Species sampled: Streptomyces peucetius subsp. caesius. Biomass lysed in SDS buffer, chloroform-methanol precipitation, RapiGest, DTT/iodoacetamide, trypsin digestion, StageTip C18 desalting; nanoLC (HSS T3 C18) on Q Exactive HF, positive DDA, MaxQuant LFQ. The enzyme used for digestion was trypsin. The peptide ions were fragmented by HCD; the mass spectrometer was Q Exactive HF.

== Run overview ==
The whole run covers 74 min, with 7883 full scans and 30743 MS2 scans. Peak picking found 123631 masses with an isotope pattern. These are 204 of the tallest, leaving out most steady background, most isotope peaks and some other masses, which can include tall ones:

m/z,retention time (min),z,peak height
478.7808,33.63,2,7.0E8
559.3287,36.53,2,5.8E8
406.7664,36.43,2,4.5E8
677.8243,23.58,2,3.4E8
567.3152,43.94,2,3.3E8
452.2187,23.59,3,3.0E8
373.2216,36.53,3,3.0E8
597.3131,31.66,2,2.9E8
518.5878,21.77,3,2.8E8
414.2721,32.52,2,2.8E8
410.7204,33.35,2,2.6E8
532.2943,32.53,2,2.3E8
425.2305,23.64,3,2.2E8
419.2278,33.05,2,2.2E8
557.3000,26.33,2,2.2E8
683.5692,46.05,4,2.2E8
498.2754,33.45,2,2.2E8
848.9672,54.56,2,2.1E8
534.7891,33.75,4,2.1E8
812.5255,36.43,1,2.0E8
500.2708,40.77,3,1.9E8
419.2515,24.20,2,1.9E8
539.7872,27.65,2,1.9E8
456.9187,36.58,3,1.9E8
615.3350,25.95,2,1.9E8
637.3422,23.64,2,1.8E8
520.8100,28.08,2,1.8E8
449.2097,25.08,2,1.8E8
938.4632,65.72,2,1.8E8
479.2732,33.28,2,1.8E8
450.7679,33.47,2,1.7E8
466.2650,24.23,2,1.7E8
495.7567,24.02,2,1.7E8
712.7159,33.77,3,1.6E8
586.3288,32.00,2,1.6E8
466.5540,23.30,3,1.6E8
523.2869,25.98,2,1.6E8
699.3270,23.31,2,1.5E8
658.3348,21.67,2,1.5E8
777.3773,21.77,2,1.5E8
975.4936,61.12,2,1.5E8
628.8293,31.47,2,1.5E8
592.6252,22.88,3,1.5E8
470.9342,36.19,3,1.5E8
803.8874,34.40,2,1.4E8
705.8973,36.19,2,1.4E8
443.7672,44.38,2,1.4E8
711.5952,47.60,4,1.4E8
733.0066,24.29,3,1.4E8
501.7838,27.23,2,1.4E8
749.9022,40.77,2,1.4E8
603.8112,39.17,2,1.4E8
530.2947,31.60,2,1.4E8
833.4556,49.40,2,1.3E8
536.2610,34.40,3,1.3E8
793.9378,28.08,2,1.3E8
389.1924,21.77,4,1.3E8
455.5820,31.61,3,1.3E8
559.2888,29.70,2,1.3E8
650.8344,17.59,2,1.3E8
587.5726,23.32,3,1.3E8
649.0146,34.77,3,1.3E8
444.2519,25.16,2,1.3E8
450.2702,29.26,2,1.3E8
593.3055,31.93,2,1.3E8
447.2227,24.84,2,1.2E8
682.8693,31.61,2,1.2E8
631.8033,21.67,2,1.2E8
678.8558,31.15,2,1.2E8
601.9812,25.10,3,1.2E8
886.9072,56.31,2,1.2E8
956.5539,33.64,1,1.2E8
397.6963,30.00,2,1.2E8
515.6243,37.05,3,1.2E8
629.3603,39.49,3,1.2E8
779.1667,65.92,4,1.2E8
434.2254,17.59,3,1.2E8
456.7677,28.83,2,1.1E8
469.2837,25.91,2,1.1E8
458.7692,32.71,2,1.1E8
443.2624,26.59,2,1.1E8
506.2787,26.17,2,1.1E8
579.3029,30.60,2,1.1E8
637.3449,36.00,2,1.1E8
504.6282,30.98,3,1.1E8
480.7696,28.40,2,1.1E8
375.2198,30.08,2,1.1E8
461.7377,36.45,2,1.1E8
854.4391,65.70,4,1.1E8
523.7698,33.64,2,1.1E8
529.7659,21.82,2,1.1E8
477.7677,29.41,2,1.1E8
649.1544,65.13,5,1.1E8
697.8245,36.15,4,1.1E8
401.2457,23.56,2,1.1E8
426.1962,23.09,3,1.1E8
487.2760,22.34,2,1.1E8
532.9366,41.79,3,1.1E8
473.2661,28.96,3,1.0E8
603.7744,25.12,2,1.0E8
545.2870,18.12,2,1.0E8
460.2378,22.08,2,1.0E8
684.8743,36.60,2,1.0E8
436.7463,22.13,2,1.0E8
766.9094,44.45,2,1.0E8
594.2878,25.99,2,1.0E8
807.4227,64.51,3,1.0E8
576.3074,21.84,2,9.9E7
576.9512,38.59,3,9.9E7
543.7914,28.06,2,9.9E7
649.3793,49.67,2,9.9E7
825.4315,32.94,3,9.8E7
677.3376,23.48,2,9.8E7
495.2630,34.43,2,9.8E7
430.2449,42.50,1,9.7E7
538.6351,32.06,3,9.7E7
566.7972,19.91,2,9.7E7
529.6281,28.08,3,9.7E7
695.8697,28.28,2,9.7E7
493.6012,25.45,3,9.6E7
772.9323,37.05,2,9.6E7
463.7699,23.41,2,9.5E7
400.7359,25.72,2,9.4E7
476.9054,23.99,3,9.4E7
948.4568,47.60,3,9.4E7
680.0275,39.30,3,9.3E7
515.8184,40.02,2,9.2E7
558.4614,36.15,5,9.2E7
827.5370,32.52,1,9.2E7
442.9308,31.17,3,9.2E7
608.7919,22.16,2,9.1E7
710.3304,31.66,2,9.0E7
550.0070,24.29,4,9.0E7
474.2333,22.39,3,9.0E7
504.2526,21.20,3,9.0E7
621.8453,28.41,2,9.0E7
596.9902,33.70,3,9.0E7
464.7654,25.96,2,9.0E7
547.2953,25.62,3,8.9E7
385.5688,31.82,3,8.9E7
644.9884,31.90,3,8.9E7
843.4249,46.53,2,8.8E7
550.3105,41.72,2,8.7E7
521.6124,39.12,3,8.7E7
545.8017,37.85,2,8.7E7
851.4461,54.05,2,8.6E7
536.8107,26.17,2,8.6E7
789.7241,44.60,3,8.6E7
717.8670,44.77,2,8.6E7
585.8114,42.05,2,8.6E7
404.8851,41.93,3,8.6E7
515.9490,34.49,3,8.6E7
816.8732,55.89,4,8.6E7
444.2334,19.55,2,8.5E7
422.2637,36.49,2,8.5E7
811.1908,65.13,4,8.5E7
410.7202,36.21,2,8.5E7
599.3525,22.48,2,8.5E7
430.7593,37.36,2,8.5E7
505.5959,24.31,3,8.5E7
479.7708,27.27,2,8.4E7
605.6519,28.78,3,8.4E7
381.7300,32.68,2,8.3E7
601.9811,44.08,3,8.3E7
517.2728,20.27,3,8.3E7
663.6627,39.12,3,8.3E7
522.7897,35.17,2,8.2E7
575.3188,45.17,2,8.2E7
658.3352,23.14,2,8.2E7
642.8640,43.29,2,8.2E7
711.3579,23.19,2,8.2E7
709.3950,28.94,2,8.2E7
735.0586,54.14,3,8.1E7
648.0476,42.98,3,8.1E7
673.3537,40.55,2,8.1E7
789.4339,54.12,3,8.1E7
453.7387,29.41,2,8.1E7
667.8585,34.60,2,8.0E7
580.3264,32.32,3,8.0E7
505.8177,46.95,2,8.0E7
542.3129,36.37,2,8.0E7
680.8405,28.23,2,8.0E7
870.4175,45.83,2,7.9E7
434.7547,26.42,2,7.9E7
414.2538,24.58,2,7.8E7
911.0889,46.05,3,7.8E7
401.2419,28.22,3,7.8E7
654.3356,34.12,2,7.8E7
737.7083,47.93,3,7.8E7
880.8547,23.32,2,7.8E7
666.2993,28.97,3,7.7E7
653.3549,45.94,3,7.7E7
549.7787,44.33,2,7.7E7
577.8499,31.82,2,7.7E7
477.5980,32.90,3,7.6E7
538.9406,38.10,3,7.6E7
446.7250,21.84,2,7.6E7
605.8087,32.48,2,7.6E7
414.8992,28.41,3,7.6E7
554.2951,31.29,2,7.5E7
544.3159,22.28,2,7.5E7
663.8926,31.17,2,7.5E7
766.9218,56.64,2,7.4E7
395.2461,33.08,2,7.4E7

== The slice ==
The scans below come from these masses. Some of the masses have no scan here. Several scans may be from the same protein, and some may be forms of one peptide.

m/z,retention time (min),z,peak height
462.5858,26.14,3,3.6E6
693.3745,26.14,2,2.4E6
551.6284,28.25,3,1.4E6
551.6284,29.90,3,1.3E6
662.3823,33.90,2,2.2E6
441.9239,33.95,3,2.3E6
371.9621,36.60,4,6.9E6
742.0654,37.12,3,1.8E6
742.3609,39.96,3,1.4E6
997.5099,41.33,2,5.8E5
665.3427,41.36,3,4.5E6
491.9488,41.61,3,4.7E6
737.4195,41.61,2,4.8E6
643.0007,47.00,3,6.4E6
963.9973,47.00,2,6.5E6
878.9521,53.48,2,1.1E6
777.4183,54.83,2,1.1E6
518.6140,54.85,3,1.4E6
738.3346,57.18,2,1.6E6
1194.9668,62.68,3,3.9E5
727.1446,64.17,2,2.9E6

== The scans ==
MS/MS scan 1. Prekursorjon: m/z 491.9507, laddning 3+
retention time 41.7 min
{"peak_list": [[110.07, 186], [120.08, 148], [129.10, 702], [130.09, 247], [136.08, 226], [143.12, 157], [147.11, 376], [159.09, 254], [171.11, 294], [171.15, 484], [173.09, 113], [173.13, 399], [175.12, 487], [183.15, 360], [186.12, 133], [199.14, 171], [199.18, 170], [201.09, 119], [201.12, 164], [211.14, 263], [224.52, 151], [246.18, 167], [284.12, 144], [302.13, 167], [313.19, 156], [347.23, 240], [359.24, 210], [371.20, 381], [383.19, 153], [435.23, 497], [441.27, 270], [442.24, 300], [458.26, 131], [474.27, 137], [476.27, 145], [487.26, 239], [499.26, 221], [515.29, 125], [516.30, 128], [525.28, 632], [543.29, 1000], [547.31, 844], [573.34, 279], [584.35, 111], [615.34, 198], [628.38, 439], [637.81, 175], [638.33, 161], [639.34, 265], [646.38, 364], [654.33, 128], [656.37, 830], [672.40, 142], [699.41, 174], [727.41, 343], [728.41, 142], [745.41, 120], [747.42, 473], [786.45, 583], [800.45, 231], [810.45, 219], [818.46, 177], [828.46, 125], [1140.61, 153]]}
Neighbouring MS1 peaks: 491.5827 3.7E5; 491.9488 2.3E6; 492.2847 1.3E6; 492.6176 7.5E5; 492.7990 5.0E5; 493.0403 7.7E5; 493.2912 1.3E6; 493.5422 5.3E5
Annotated peaks: 120.08 = b2-NH3++ | 129.10 = y1-H2O+ | 130.09 = y1-NH3+ | 143.12 = int VA-CO | 147.11 = y1+ | 171.11 = int VA | 173.09 = int AT | 173.13 = int TV-CO | 201.09 = int AE | 201.12 = int TV | 246.18 = y2+ | 284.12 = int AET-H2O | 302.13 = int AET | 347.23 = y3+ | 371.20 = b3+ | 442.24 = b4+ | 458.26 = y4-H2O+ | 476.27 = y4+ | 515.29 = a5+ | 525.28 = b5-H2O+ | 543.29 = b5+ | 547.31 = y5+ | 628.38 = a6+ | 639.34 = b6-NH3+ | 646.38 = y6+ | 656.37 = b6+ | 727.41 = b7+ | 747.42 = y7+ | 800.45 = y8-H2O+ | 810.45 = b8-H2O+ | 818.46 = y8+ | 828.46 = b8+
Possible sequences:
1. RVDATLATVAETVK | secure

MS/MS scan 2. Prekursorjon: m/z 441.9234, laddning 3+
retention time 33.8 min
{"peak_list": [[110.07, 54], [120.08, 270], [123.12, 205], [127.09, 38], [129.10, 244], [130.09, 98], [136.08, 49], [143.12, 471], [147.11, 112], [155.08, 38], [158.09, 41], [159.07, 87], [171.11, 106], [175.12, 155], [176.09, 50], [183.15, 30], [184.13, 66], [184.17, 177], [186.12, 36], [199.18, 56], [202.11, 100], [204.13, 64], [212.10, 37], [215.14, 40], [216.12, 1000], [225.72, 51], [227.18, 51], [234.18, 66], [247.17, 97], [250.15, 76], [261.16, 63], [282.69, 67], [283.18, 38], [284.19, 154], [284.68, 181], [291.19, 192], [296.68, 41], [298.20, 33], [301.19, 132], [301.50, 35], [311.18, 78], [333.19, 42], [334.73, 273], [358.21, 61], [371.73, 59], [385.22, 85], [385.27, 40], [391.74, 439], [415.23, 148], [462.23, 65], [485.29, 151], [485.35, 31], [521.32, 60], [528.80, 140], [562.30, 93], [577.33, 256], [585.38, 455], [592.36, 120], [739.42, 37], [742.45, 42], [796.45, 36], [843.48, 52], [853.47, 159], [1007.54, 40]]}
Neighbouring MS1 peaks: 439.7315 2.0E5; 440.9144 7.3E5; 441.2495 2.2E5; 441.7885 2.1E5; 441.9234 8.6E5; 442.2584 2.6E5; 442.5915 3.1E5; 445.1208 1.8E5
Annotated peaks: 120.08 = imm. F | 129.10 = y1-H2O+ | 130.09 = y1-NH3+ | 143.12 = a2+ | 147.11 = y1+ | 171.11 = b2+ | 186.12 = y2-H2O+ | 204.13 = y2+ | 212.10 = int GGP | 250.15 = b3-H2O+ | 301.19 = y3+ | 311.18 = int PGR | 358.21 = y4+ | 385.22 = y12+++ | 415.23 = y5+ | 521.32 = int PGRPL | 528.80 = y11++ | 562.30 = y6+ | 577.33 = y12++ | 843.48 = y9+
Possible sequences:
1. AVPGRPLAFGGPGK | secure

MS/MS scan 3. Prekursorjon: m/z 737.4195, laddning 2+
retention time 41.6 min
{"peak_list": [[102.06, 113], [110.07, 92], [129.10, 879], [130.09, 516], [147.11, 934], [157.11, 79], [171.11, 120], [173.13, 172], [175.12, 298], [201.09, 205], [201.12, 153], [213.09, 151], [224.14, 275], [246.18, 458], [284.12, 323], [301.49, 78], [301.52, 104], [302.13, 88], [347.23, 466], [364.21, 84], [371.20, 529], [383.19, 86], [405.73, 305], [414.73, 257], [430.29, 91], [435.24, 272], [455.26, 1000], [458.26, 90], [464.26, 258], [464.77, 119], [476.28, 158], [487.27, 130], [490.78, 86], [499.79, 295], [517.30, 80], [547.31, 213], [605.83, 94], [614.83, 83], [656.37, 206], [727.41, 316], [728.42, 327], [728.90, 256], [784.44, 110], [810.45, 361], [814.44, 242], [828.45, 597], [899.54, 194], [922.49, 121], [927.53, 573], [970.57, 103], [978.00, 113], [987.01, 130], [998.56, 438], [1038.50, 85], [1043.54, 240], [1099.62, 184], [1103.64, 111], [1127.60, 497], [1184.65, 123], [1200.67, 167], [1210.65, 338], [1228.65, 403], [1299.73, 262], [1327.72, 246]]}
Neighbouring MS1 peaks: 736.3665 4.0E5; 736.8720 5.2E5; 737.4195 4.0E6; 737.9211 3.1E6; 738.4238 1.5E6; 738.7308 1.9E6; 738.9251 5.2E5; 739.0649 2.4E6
Same neutral mass as scan 1, at another charge and at about the same time. The peaks in common include that scan's b6+, b7+, b8+, y1+, y2+, y3+, y4+ and y5+.
Annotated peaks: 102.06 = imm. E | 129.10 = y1-H2O+ | 130.09 = y1-NH3+ | 147.11 = y1+ | 171.11 = int VA | 173.13 = int TV-CO | 201.09 = int AE | 201.12 = int TV | 246.18 = y2+ | 284.12 = int AET-H2O | 302.13 = int AET | 347.23 = y3+ | 364.21 = b7++ | 371.20 = b3+ | 405.73 = b8-H2O++ | 414.73 = b8++ | 455.26 = b9-H2O++ | 458.26 = y4-H2O+ | 464.26 = b9++ | 476.28 = y4+ | 490.78 = b10-H2O++ | 499.79 = b10++ | 547.31 = y5+ | 605.83 = b12-H2O++ | 614.83 = b12++ | 656.37 = b6+ | 727.41 = b7+ | 728.42 = parent-H2O++ | 728.90 = parent-NH3++ | 810.45 = b8-H2O+ | 828.45 = b8+ | 927.53 = b9+ | 970.57 = a10+ | 998.56 = b10+ | 1103.64 = y11+ | 1127.60 = b11+ | 1210.65 = b12-H2O+ | 1228.65 = b12+ | 1299.73 = y13-H2O+ | 1327.72 = b13+
Possible sequences:
1. RVDATLATVAETVK | secure

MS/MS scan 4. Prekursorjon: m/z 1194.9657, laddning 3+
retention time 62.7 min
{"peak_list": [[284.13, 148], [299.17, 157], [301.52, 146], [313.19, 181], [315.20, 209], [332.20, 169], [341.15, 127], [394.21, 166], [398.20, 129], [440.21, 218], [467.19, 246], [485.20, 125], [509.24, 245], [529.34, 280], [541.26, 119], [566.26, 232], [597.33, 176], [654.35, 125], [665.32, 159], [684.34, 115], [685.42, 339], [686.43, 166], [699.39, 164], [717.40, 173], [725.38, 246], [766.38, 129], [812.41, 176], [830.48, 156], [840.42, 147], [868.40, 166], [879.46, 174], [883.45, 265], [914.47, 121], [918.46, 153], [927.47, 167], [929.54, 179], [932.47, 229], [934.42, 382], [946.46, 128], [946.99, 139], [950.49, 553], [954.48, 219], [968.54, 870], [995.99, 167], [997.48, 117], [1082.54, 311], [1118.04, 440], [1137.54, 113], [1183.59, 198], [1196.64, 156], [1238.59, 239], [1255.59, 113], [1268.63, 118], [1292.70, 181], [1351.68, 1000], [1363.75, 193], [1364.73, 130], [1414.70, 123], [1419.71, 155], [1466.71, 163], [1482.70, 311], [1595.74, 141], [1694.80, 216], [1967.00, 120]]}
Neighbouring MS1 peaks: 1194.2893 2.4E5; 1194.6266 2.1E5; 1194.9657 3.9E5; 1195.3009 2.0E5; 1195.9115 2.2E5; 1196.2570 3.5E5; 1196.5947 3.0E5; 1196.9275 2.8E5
Annotated peaks: -
Possible sequences: unassigned

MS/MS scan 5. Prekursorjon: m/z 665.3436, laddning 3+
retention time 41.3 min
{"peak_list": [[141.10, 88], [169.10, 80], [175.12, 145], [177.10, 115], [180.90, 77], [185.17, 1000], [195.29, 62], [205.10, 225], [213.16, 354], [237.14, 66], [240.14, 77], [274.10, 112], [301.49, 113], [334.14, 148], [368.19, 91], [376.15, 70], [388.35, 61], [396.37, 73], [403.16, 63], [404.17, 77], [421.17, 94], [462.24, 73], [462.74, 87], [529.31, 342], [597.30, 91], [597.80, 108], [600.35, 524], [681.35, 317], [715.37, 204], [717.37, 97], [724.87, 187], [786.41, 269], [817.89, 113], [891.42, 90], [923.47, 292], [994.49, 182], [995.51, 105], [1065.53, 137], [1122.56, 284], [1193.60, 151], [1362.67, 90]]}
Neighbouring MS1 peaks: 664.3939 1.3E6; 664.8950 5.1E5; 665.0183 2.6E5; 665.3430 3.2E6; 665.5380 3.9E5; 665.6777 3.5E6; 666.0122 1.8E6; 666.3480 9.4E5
Annotated peaks: 141.10 = int PA-CO | 169.10 = int PA | 175.12 = y1+ | 177.10 = int FG-CO | 185.17 = a2+ | 205.10 = int FG | 213.16 = b2+ | 240.14 = int PAA | 274.10 = int GES | 334.14 = int FGE | 368.19 = int PAAGA | 421.17 = int FGES | 462.24 = y9++ | 529.31 = y5+ | 597.30 = y13++ | 597.80 = y13++ iso1 | 600.35 = y6+ | 681.35 = y15++ | 715.37 = y7+ | 724.87 = y16++ | 786.41 = y8+ | 817.89 = y18++ | 891.42 = y19++ | 923.47 = y9+ | 994.49 = y10+ | 1065.53 = y11+ | 1122.56 = y12+ | 1193.60 = y13+
Possible sequences:
1. LVFGESPAAGAAHADAPLSGR | secure

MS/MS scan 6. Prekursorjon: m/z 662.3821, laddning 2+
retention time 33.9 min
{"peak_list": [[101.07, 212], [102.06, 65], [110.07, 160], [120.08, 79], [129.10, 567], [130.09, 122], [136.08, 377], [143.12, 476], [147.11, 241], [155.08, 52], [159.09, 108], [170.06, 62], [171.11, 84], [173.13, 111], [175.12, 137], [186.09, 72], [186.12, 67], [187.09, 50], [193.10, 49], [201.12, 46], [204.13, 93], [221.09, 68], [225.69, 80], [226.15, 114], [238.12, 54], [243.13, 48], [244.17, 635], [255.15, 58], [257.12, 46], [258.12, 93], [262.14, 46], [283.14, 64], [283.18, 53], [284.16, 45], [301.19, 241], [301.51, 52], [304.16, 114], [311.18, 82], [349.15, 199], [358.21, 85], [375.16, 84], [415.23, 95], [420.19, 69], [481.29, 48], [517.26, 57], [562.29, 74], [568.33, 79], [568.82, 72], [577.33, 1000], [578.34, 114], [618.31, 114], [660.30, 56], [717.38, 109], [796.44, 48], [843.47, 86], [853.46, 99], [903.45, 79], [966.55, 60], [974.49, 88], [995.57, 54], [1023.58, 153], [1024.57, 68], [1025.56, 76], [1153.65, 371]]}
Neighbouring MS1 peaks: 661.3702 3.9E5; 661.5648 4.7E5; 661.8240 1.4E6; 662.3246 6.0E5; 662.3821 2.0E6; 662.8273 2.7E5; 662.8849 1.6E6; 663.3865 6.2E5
Same neutral mass as scan 2, at another charge and at about the same time. The peaks in common include scan 2's y1+, y2+, y3+, y4+, y5+, y6+, y9+ and y12++.
Annotated peaks: 120.08 = imm. F | 129.10 = y1-H2O+ | 130.09 = y1-NH3+ | 143.12 = a2+ | 147.11 = y1+ | 155.08 = int PG | 171.11 = b2+ | 186.12 = y2-H2O+ | 204.13 = y2+ | 283.18 = y3-H2O+ | 284.16 = y3-NH3+ | 301.19 = y3+ | 311.18 = int PGR | 358.21 = y4+ | 415.23 = y5+ | 481.29 = b5+ | 562.29 = y6+ | 568.82 = y12-NH3++ | 577.33 = y12++ | 578.34 = b6+ | 843.47 = y9+ | 966.55 = b10+ | 1023.58 = b11+ | 1153.65 = y12+
Possible sequences:
1. AVPGRPLAFGGPGK | secure
Likely interfering peptide: YGQAWVTTGDPK (2+, m/z 661.82): 221.09 = b2+ | 244.17 = y2+ | 349.15 = b3+ | 420.19 = b4+ | 517.26 = y5+ | 618.31 = y6+ | 974.49 = y9+

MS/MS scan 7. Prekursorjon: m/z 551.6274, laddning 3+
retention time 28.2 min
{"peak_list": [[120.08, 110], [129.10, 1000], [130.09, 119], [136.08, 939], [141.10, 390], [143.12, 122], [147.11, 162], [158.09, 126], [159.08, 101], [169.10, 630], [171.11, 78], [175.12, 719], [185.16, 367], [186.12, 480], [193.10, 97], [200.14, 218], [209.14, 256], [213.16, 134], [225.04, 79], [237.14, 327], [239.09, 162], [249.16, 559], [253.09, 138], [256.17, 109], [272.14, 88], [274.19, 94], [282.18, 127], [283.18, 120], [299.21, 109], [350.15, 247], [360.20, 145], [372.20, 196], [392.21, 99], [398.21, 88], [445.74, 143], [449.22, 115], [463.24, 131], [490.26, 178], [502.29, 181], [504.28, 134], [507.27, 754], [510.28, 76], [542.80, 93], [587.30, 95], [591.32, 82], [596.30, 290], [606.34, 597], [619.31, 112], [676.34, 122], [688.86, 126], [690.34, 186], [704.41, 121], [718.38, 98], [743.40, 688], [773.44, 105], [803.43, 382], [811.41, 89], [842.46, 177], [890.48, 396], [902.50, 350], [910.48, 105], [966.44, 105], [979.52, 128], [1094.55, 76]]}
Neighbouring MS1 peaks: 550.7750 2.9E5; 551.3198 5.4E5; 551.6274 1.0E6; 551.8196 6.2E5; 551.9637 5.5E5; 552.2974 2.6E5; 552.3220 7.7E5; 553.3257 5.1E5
Annotated peaks: 120.08 = imm. F | 136.08 = imm. Y | 158.09 = y1-NH3+ | 175.12 = y1+ | 209.14 = int HV-CO | 237.14 = int HV | 249.16 = a2+ | 253.09 = int DH | 272.14 = y3-NH3+ | 283.18 = int K[Carbamidomethyl]P | 299.21 = int IK[Carbamidomethyl] | 350.15 = int PDH | 360.20 = y4+ | 372.20 = y7++ | 398.21 = int K[Carbamidomethyl]PD | 449.22 = int PDHV | 490.26 = y9++ | 507.27 = y5+ | 587.30 = y11-H2O++ | 596.30 = y11++ | 606.34 = y6+ | 688.86 = y12++ | 743.40 = y7+ | 811.41 = b6+ | 842.46 = y8+ | 910.48 = b7+ | 979.52 = y9+ | 1094.55 = y10+
Possible sequences:
1. YIK[Carbamidomethyl]PDHVHVFAGGR | uncertain
2. [Carbamidomethyl]-YIKPDHVHVFAGGR | outside chance
Localization is not certain.

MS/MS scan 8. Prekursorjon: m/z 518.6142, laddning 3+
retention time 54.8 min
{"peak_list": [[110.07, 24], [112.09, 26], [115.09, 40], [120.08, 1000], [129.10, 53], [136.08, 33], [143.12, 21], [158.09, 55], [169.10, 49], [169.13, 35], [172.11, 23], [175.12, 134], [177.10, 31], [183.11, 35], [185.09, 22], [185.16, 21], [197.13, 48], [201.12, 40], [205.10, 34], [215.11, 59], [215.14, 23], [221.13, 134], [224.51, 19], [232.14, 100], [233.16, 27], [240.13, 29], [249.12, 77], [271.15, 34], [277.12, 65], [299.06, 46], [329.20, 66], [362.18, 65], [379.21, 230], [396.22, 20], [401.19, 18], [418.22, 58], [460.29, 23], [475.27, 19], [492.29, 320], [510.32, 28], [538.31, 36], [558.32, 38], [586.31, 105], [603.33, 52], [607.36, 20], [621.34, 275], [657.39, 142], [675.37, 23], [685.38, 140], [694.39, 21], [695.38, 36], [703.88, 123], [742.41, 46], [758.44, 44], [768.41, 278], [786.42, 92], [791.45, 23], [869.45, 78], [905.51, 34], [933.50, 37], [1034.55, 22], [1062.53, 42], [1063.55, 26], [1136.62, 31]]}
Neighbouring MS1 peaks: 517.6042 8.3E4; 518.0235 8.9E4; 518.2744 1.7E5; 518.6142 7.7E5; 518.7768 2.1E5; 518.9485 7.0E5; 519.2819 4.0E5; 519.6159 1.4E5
Annotated peaks: 112.09 = imm. R-NH3 | 120.08 = imm. F | 158.09 = y1-NH3+ | 169.10 = int PA | 175.12 = y1+ | 177.10 = a2+ | 183.11 = int VT-H2O | 201.12 = int VT | 205.10 = b2+ | 215.11 = y2-NH3+ | 221.13 = int TF-CO | 232.14 = y2+ | 249.12 = int TF | 271.15 = int GGR | 277.12 = int FE | 362.18 = y3-NH3+ | 379.21 = y3+ | 401.19 = b4-NH3+ | 418.22 = b4+ | 475.27 = y4-NH3+ | 492.29 = y4+ | 558.32 = a6+ | 586.31 = b6+ | 603.33 = y5-H2O+ | 621.34 = y5+ | 657.39 = a7+ | 675.37 = y12++ | 685.38 = b7+ | 703.88 = y13++ | 768.41 = y6+ | 786.42 = b8+ | 869.45 = y7+ | 933.50 = b9+ | 1034.55 = a10+ | 1062.53 = b10+ | 1136.62 = y10+
Possible sequences:
1. FGGRPAVTFELFGR | secure

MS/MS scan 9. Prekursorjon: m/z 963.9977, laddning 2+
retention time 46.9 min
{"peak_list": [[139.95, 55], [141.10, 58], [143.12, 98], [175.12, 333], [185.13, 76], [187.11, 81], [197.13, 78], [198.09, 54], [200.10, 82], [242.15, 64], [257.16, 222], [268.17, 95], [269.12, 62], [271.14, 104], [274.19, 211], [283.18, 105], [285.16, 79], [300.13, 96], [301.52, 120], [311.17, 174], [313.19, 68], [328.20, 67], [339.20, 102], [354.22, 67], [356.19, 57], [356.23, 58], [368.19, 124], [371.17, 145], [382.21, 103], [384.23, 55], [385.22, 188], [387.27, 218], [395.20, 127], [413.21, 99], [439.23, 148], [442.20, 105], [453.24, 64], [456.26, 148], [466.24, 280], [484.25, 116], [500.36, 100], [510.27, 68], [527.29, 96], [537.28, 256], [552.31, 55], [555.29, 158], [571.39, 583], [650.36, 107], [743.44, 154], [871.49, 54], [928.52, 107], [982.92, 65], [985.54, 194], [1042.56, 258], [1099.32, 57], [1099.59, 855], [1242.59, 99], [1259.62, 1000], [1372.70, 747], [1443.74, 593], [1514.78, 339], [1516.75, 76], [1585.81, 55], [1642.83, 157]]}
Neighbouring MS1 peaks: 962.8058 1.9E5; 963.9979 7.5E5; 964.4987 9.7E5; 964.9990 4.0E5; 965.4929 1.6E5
Annotated peaks: 175.12 = y1+ | 185.13 = int AL | 200.10 = int GAA | 242.15 = int IGA | 257.16 = y2-NH3+ | 271.14 = int GAAA | 274.19 = y2+ | 285.16 = b4+ | 300.13 = int GGGQ | 313.19 = int IGAA | 385.22 = a6+ | 387.27 = y3+ | 395.20 = b6-H2O+ | 413.21 = b6+ | 456.26 = a7+ | 466.24 = b7-H2O+ | 484.25 = b7+ | 500.36 = y4+ | 527.29 = a8+ | 537.28 = b8-H2O+ | 555.29 = b8+ | 571.39 = y5+ | 650.36 = b9-H2O+ | 743.44 = y7+ | 928.52 = y9+ | 985.54 = y10+ | 1042.56 = y11+ | 1099.59 = y12+ | 1242.59 = y13-NH3+ | 1259.62 = y13+ | 1372.70 = y14+ | 1443.74 = y15+ | 1514.78 = y16+ | 1585.81 = y17+ | 1642.83 = y18+
Possible sequences:
1. GGGIGAAALC[Carbamidomethyl]GGGGQGDALIVR | secure

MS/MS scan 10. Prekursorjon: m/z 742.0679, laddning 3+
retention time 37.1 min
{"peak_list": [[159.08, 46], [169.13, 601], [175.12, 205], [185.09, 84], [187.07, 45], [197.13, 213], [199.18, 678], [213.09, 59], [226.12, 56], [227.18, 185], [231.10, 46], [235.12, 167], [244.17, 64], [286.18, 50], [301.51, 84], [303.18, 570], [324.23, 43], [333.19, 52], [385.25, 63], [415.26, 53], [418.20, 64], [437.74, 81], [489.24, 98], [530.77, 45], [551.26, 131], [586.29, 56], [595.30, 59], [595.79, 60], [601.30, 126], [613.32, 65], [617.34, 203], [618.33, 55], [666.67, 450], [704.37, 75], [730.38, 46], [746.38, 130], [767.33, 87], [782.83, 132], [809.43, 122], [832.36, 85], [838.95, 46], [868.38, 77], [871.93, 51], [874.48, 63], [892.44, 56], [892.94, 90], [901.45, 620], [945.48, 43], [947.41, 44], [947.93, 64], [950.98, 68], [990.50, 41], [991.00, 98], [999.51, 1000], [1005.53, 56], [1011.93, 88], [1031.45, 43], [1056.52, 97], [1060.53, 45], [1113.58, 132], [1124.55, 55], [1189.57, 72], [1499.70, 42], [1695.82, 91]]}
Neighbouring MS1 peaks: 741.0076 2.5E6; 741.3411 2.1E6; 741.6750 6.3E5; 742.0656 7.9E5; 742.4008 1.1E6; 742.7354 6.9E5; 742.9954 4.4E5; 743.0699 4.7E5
Annotated peaks: -
Possible sequences: no confident match

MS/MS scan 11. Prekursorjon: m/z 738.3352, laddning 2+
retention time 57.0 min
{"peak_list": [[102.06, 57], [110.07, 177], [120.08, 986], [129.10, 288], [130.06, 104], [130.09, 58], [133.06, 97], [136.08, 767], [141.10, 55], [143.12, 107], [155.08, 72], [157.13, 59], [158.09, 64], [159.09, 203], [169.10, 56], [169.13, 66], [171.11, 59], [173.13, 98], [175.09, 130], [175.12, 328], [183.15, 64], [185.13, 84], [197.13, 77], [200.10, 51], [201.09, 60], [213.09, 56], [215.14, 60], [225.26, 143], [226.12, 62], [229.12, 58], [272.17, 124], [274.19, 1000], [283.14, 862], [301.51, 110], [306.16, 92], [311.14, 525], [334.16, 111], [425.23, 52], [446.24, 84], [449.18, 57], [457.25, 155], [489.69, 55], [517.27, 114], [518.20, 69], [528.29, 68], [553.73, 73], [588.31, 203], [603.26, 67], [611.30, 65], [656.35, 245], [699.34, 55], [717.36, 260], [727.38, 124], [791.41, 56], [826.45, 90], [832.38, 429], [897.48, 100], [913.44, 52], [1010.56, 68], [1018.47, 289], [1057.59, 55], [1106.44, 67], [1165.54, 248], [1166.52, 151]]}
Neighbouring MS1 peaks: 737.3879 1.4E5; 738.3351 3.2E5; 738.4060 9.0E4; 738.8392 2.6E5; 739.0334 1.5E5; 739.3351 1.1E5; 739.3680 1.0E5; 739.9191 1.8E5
Annotated peaks: 102.06 = imm. E | 120.08 = imm. F | 136.08 = imm. Y | 158.09 = y1-NH3+ | 159.09 = imm. W | 175.12 = y1+ | 200.10 = int AAG | 201.09 = int EA | 274.19 = y2+ | 283.14 = a2+ | 306.16 = int FW-CO | 311.14 = b2+ | 334.16 = int FW | 446.24 = y4+ | 449.18 = int FWD | 517.27 = y5+ | 588.31 = y6+ | 699.34 = y7-H2O+ | 717.36 = y7+ | 832.38 = y8+ | 1018.47 = y9+ | 1165.54 = y10+
Possible sequences:
1. FYFWDEAAGDVR | secure
Source protein: Low specificity L-threonine aldolase (OGH68_04260, A0ABY6I1B2)

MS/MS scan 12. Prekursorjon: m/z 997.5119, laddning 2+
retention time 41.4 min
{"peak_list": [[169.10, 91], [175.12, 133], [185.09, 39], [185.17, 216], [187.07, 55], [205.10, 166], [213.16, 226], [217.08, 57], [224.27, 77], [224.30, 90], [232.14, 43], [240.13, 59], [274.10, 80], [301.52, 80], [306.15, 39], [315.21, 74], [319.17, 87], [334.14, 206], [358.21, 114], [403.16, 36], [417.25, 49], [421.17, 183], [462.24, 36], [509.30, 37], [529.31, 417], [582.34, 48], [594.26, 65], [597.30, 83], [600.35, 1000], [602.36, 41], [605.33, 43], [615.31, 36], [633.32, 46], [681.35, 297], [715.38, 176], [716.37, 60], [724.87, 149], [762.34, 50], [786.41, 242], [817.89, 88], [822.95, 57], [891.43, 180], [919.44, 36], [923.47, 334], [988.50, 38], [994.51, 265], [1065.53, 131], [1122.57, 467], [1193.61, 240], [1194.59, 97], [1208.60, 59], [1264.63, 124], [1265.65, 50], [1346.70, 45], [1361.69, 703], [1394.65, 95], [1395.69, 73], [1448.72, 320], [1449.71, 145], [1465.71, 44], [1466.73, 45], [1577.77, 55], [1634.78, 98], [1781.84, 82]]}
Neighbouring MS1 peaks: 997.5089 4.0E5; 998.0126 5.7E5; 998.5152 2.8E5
The same neutral mass as scan 5, in a different charge state and at about the same time. Shared peaks include scan 5's y11+, y12+, y13+, y13++, y15++, y16++, y18++ and y19++.
Annotated peaks: 169.10 = int PA | 175.12 = y1+ | 185.09 = int SP | 185.17 = a2+ | 187.07 = int GE | 205.10 = int FG | 213.16 = b2+ | 217.08 = int ES | 232.14 = y2+ | 240.13 = int PAA | 274.10 = int GES | 319.17 = y3+ | 334.14 = int FGE | 417.25 = b4+ | 421.17 = int FGES | 529.31 = y5+ | 582.34 = y6-H2O+ | 597.30 = y13++ | 600.35 = y6+ | 605.33 = a6+ | 615.31 = b6-H2O+ | 633.32 = b6+ | 681.35 = y15++ | 715.38 = y7+ | 724.87 = y16++ | 786.41 = y8+ | 817.89 = y18++ | 891.43 = y19++ | 923.47 = y9+ | 988.50 = parent-H2O++ | 994.51 = y10+ | 1065.53 = y11+ | 1122.57 = y12+ | 1193.61 = y13+ | 1208.60 = b13+ | 1264.63 = y14+ | 1361.69 = y15+ | 1394.65 = b15+ | 1448.72 = y16+ | 1465.71 = b16+ | 1466.73 = b16+ iso1 | 1577.77 = y17+ | 1634.78 = y18+ | 1781.84 = y19+
Possible sequences:
1. LVFGESPAAGAAHADAPLSGR | secure

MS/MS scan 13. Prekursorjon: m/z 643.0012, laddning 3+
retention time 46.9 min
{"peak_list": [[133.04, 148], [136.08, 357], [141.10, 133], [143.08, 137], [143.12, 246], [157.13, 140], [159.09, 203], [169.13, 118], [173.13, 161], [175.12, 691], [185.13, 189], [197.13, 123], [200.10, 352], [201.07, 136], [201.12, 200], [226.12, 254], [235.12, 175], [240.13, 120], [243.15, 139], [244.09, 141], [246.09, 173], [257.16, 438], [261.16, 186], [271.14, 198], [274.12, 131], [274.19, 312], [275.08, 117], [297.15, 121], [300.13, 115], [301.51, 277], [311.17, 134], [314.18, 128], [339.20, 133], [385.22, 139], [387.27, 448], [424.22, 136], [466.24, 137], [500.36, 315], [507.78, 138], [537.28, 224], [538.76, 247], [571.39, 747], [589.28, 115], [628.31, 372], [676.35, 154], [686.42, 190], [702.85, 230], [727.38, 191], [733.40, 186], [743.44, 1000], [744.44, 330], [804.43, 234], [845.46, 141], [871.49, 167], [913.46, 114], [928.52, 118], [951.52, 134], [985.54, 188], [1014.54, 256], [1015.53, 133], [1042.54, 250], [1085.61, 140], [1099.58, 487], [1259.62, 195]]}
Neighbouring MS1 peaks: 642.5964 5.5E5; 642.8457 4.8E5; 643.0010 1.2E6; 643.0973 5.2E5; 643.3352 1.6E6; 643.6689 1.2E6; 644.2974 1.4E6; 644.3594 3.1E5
The same neutral mass as scan 9, at another charge and at about the same time. Recurring here: scan 9's y3+, y4+, y5+, y7+, y9+, y10+, y12+ and y13+.
Annotated peaks: 133.04 = imm. C(cam) | 175.12 = y1+ | 200.10 = int GAA | 244.09 = int GDA | 257.16 = y2-NH3+ | 271.14 = int GAAA | 274.19 = y2+ | 275.08 = int C[Carbamidomethyl]GG | 387.27 = y3+ | 466.24 = b7-H2O+ | 500.36 = y4+ | 537.28 = b8-H2O+ | 571.39 = y5+ | 686.42 = y6+ | 743.44 = y7+ | 871.49 = y8+ | 928.52 = y9+ | 985.54 = y10+ | 1099.58 = y12+ | 1259.62 = y13+
Possible sequences:
1. GGGIGAAALC[Carbamidomethyl]GGGGQGDALIVR | secure

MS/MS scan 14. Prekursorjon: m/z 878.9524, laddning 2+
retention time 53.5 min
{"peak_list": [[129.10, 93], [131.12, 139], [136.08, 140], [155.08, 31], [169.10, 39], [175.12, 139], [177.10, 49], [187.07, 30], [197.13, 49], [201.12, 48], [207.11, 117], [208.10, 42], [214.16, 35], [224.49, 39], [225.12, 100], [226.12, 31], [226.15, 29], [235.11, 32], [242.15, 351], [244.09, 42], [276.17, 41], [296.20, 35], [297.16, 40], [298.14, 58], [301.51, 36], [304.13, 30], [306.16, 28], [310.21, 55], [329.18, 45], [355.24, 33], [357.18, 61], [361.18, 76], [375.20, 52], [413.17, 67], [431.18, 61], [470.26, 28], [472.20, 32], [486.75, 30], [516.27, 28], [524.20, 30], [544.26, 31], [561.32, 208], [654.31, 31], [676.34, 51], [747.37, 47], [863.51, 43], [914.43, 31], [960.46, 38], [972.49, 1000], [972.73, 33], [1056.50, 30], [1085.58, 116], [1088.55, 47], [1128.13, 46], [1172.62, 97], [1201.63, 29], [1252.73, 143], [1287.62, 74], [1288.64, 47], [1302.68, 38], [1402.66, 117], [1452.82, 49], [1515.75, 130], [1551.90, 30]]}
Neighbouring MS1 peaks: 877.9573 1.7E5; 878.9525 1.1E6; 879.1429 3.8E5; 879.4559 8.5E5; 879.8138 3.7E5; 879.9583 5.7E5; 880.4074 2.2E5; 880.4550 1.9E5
Annotated peaks: 175.12 = y1+ | 187.07 = int AD | 201.12 = int SL | 214.16 = a2+ | 225.12 = b2-NH3+ | 226.12 = int PQ | 242.15 = b2+ | 297.16 = int PQA | 306.16 = y2+ | 355.24 = b3+ | 357.18 = int QLD | 431.18 = int LDDS | 470.26 = b4+ | 472.20 = int QLDD | 486.75 = y9++ | 561.32 = y5+ | 654.31 = b6-H2O+ | 676.34 = y6+ | 747.37 = y7+ | 972.49 = y9+ | 1085.58 = y10+ | 1172.62 = y11+ | 1287.62 = y12+ | 1402.66 = y13+ | 1515.75 = y14+
Possible sequences:
1. LQLDDSLPQADAALMR | secure

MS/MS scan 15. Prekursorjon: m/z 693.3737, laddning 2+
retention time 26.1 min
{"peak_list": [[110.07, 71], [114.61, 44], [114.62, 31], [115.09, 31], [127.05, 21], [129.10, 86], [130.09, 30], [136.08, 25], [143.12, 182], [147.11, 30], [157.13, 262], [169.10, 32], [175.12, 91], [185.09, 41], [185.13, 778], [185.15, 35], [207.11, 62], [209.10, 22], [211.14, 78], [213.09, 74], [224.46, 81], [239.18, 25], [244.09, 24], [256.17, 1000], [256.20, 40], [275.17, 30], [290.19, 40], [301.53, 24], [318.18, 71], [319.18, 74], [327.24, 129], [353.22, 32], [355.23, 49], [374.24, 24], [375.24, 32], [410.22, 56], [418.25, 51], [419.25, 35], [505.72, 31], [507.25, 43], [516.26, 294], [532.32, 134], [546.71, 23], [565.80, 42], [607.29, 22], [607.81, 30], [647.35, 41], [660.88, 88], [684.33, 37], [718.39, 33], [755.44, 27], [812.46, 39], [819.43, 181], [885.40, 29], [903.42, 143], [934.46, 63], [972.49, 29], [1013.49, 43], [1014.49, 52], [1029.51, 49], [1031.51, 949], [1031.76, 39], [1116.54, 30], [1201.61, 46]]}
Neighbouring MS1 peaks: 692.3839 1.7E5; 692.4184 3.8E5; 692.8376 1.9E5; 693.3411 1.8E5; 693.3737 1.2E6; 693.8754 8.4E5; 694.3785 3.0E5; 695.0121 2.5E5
Annotated peaks: 129.10 = y1-H2O+ | 130.09 = y1-NH3+ | 147.11 = y1+ | 157.13 = a2+ | 185.09 = int PD-CO | 185.13 = b2+ | 213.09 = int PD | 244.09 = int DQ | 256.17 = b3+ | 327.24 = a4+ | 355.23 = b4+ | 410.22 = y7++ | 507.25 = y9-H2O++ | 516.26 = y9++ | 532.32 = y4+ | 565.80 = y10++ | 647.35 = y5+ | 718.39 = y6+ | 819.43 = y7+ | 934.46 = y8+ | 1013.49 = y9-H2O+ | 1014.49 = y9-NH3+ | 1031.51 = y9+ | 1201.61 = y11+
Possible sequences:
1. ALAVPDTADQTRK | secure

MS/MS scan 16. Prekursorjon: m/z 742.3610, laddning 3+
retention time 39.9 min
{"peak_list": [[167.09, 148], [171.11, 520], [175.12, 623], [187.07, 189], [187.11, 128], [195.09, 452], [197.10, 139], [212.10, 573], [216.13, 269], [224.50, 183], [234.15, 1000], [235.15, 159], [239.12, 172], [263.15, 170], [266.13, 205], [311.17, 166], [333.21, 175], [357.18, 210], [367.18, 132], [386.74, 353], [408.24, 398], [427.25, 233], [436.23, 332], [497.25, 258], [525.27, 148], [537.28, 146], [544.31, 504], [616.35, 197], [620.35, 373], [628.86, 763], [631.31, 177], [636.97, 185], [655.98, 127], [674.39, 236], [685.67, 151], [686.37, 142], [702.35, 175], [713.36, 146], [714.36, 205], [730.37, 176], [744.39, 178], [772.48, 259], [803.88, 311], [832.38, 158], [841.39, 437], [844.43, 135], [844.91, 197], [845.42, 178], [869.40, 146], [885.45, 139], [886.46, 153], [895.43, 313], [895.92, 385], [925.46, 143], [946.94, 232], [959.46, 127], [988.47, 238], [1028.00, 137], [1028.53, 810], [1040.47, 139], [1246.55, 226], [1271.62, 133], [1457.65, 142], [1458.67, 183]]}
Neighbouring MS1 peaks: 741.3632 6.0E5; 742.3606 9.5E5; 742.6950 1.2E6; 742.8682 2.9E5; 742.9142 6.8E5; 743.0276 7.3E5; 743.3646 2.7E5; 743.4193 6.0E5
Annotated peaks: 171.11 = b2+ | 216.13 = y2-H2O+ | 234.15 = y2+ | 266.13 = int AGH | 311.17 = int PNV | 333.21 = y3+ | 357.18 = y7-NH3++ | 367.18 = int AGHT | 408.24 = a5+ | 436.23 = b5+ | 525.27 = y9++ | 537.28 = b6+ | 544.31 = y5+ | 713.36 = y7-NH3+ | 730.37 = y7+ | 832.38 = b15-H2O++ | 841.39 = b15++ | 844.91 = y14++ | 895.43 = y15++ | 895.92 = y15++ iso1 | 946.94 = b17++ | 1028.00 = y18++
Possible sequences:
1. GIAGHTTEFFDRYGEPNVSK | probable

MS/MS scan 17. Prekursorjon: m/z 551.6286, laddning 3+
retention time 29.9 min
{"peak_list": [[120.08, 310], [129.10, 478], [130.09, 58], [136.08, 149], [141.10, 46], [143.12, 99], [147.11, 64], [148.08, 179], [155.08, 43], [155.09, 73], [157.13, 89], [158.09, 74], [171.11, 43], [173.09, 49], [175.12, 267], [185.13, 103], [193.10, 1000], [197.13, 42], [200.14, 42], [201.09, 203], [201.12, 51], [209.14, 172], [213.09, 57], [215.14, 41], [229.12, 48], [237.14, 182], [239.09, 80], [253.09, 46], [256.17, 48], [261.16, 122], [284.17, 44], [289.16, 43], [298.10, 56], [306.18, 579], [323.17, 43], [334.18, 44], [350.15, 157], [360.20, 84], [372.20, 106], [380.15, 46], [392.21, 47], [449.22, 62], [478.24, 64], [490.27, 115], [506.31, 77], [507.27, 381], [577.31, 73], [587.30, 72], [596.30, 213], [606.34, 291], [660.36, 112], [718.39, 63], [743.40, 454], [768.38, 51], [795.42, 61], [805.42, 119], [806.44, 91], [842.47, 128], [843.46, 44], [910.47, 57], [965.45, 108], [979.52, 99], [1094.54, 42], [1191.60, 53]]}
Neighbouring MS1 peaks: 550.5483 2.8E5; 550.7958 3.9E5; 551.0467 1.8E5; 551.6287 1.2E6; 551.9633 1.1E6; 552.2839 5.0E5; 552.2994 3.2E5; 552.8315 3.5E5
Annotated peaks: 120.08 = imm. F | 136.08 = imm. Y | 158.09 = y1-NH3+ | 175.12 = y1+ | 193.10 = a1+ | 209.14 = int HV-CO | 213.09 = int PD | 237.14 = int HV | 253.09 = int DH | 289.16 = y3+ | 306.18 = a2+ | 334.18 = b2+ | 350.15 = int PDH | 360.20 = y4+ | 372.20 = y7++ | 449.22 = int PDHV | 478.24 = int KPDH | 490.27 = y9++ | 507.27 = y5+ | 587.30 = y11-H2O++ | 596.30 = y11++ | 606.34 = y6+ | 660.36 = y12++ | 743.40 = y7+ | 842.47 = y8+ | 910.47 = b7+ | 979.52 = y9+ | 1094.54 = y10+ | 1191.60 = y11+
Possible sequences:
1. [Carbamidomethyl]-YIKPDHVHVFAGGR | favoured

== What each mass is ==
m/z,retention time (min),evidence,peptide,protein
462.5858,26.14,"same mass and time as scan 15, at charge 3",ALAVPDTADQTRK,-
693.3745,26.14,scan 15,ALAVPDTADQTRK,-
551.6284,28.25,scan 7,YIK[Carbamidomethyl]PDHVHVFAGGR (site uncertain),-
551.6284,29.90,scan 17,[Carbamidomethyl]-YIKPDHVHVFAGGR (uncertain),-
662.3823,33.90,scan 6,AVPGRPLAFGGPGK,-
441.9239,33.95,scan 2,AVPGRPLAFGGPGK,-
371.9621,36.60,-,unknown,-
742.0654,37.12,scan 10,unknown,-
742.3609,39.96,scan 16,GIAGHTTEFFDRYGEPNVSK,-
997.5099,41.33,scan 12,LVFGESPAAGAAHADAPLSGR,-
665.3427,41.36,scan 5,LVFGESPAAGAAHADAPLSGR,-
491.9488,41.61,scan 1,RVDATLATVAETVK,-
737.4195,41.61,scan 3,RVDATLATVAETVK,-
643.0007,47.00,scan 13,GGGIGAAALC[Carbamidomethyl]GGGGQGDALIVR,-
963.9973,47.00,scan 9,GGGIGAAALC[Carbamidomethyl]GGGGQGDALIVR,-
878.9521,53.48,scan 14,LQLDDSLPQADAALMR,-
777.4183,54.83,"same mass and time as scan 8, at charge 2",FGGRPAVTFELFGR,-
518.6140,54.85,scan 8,FGGRPAVTFELFGR,-
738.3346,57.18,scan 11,FYFWDEAAGDVR,Low specificity L-threonine aldolase (A0ABY6I1B2)
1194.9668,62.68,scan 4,unknown,-
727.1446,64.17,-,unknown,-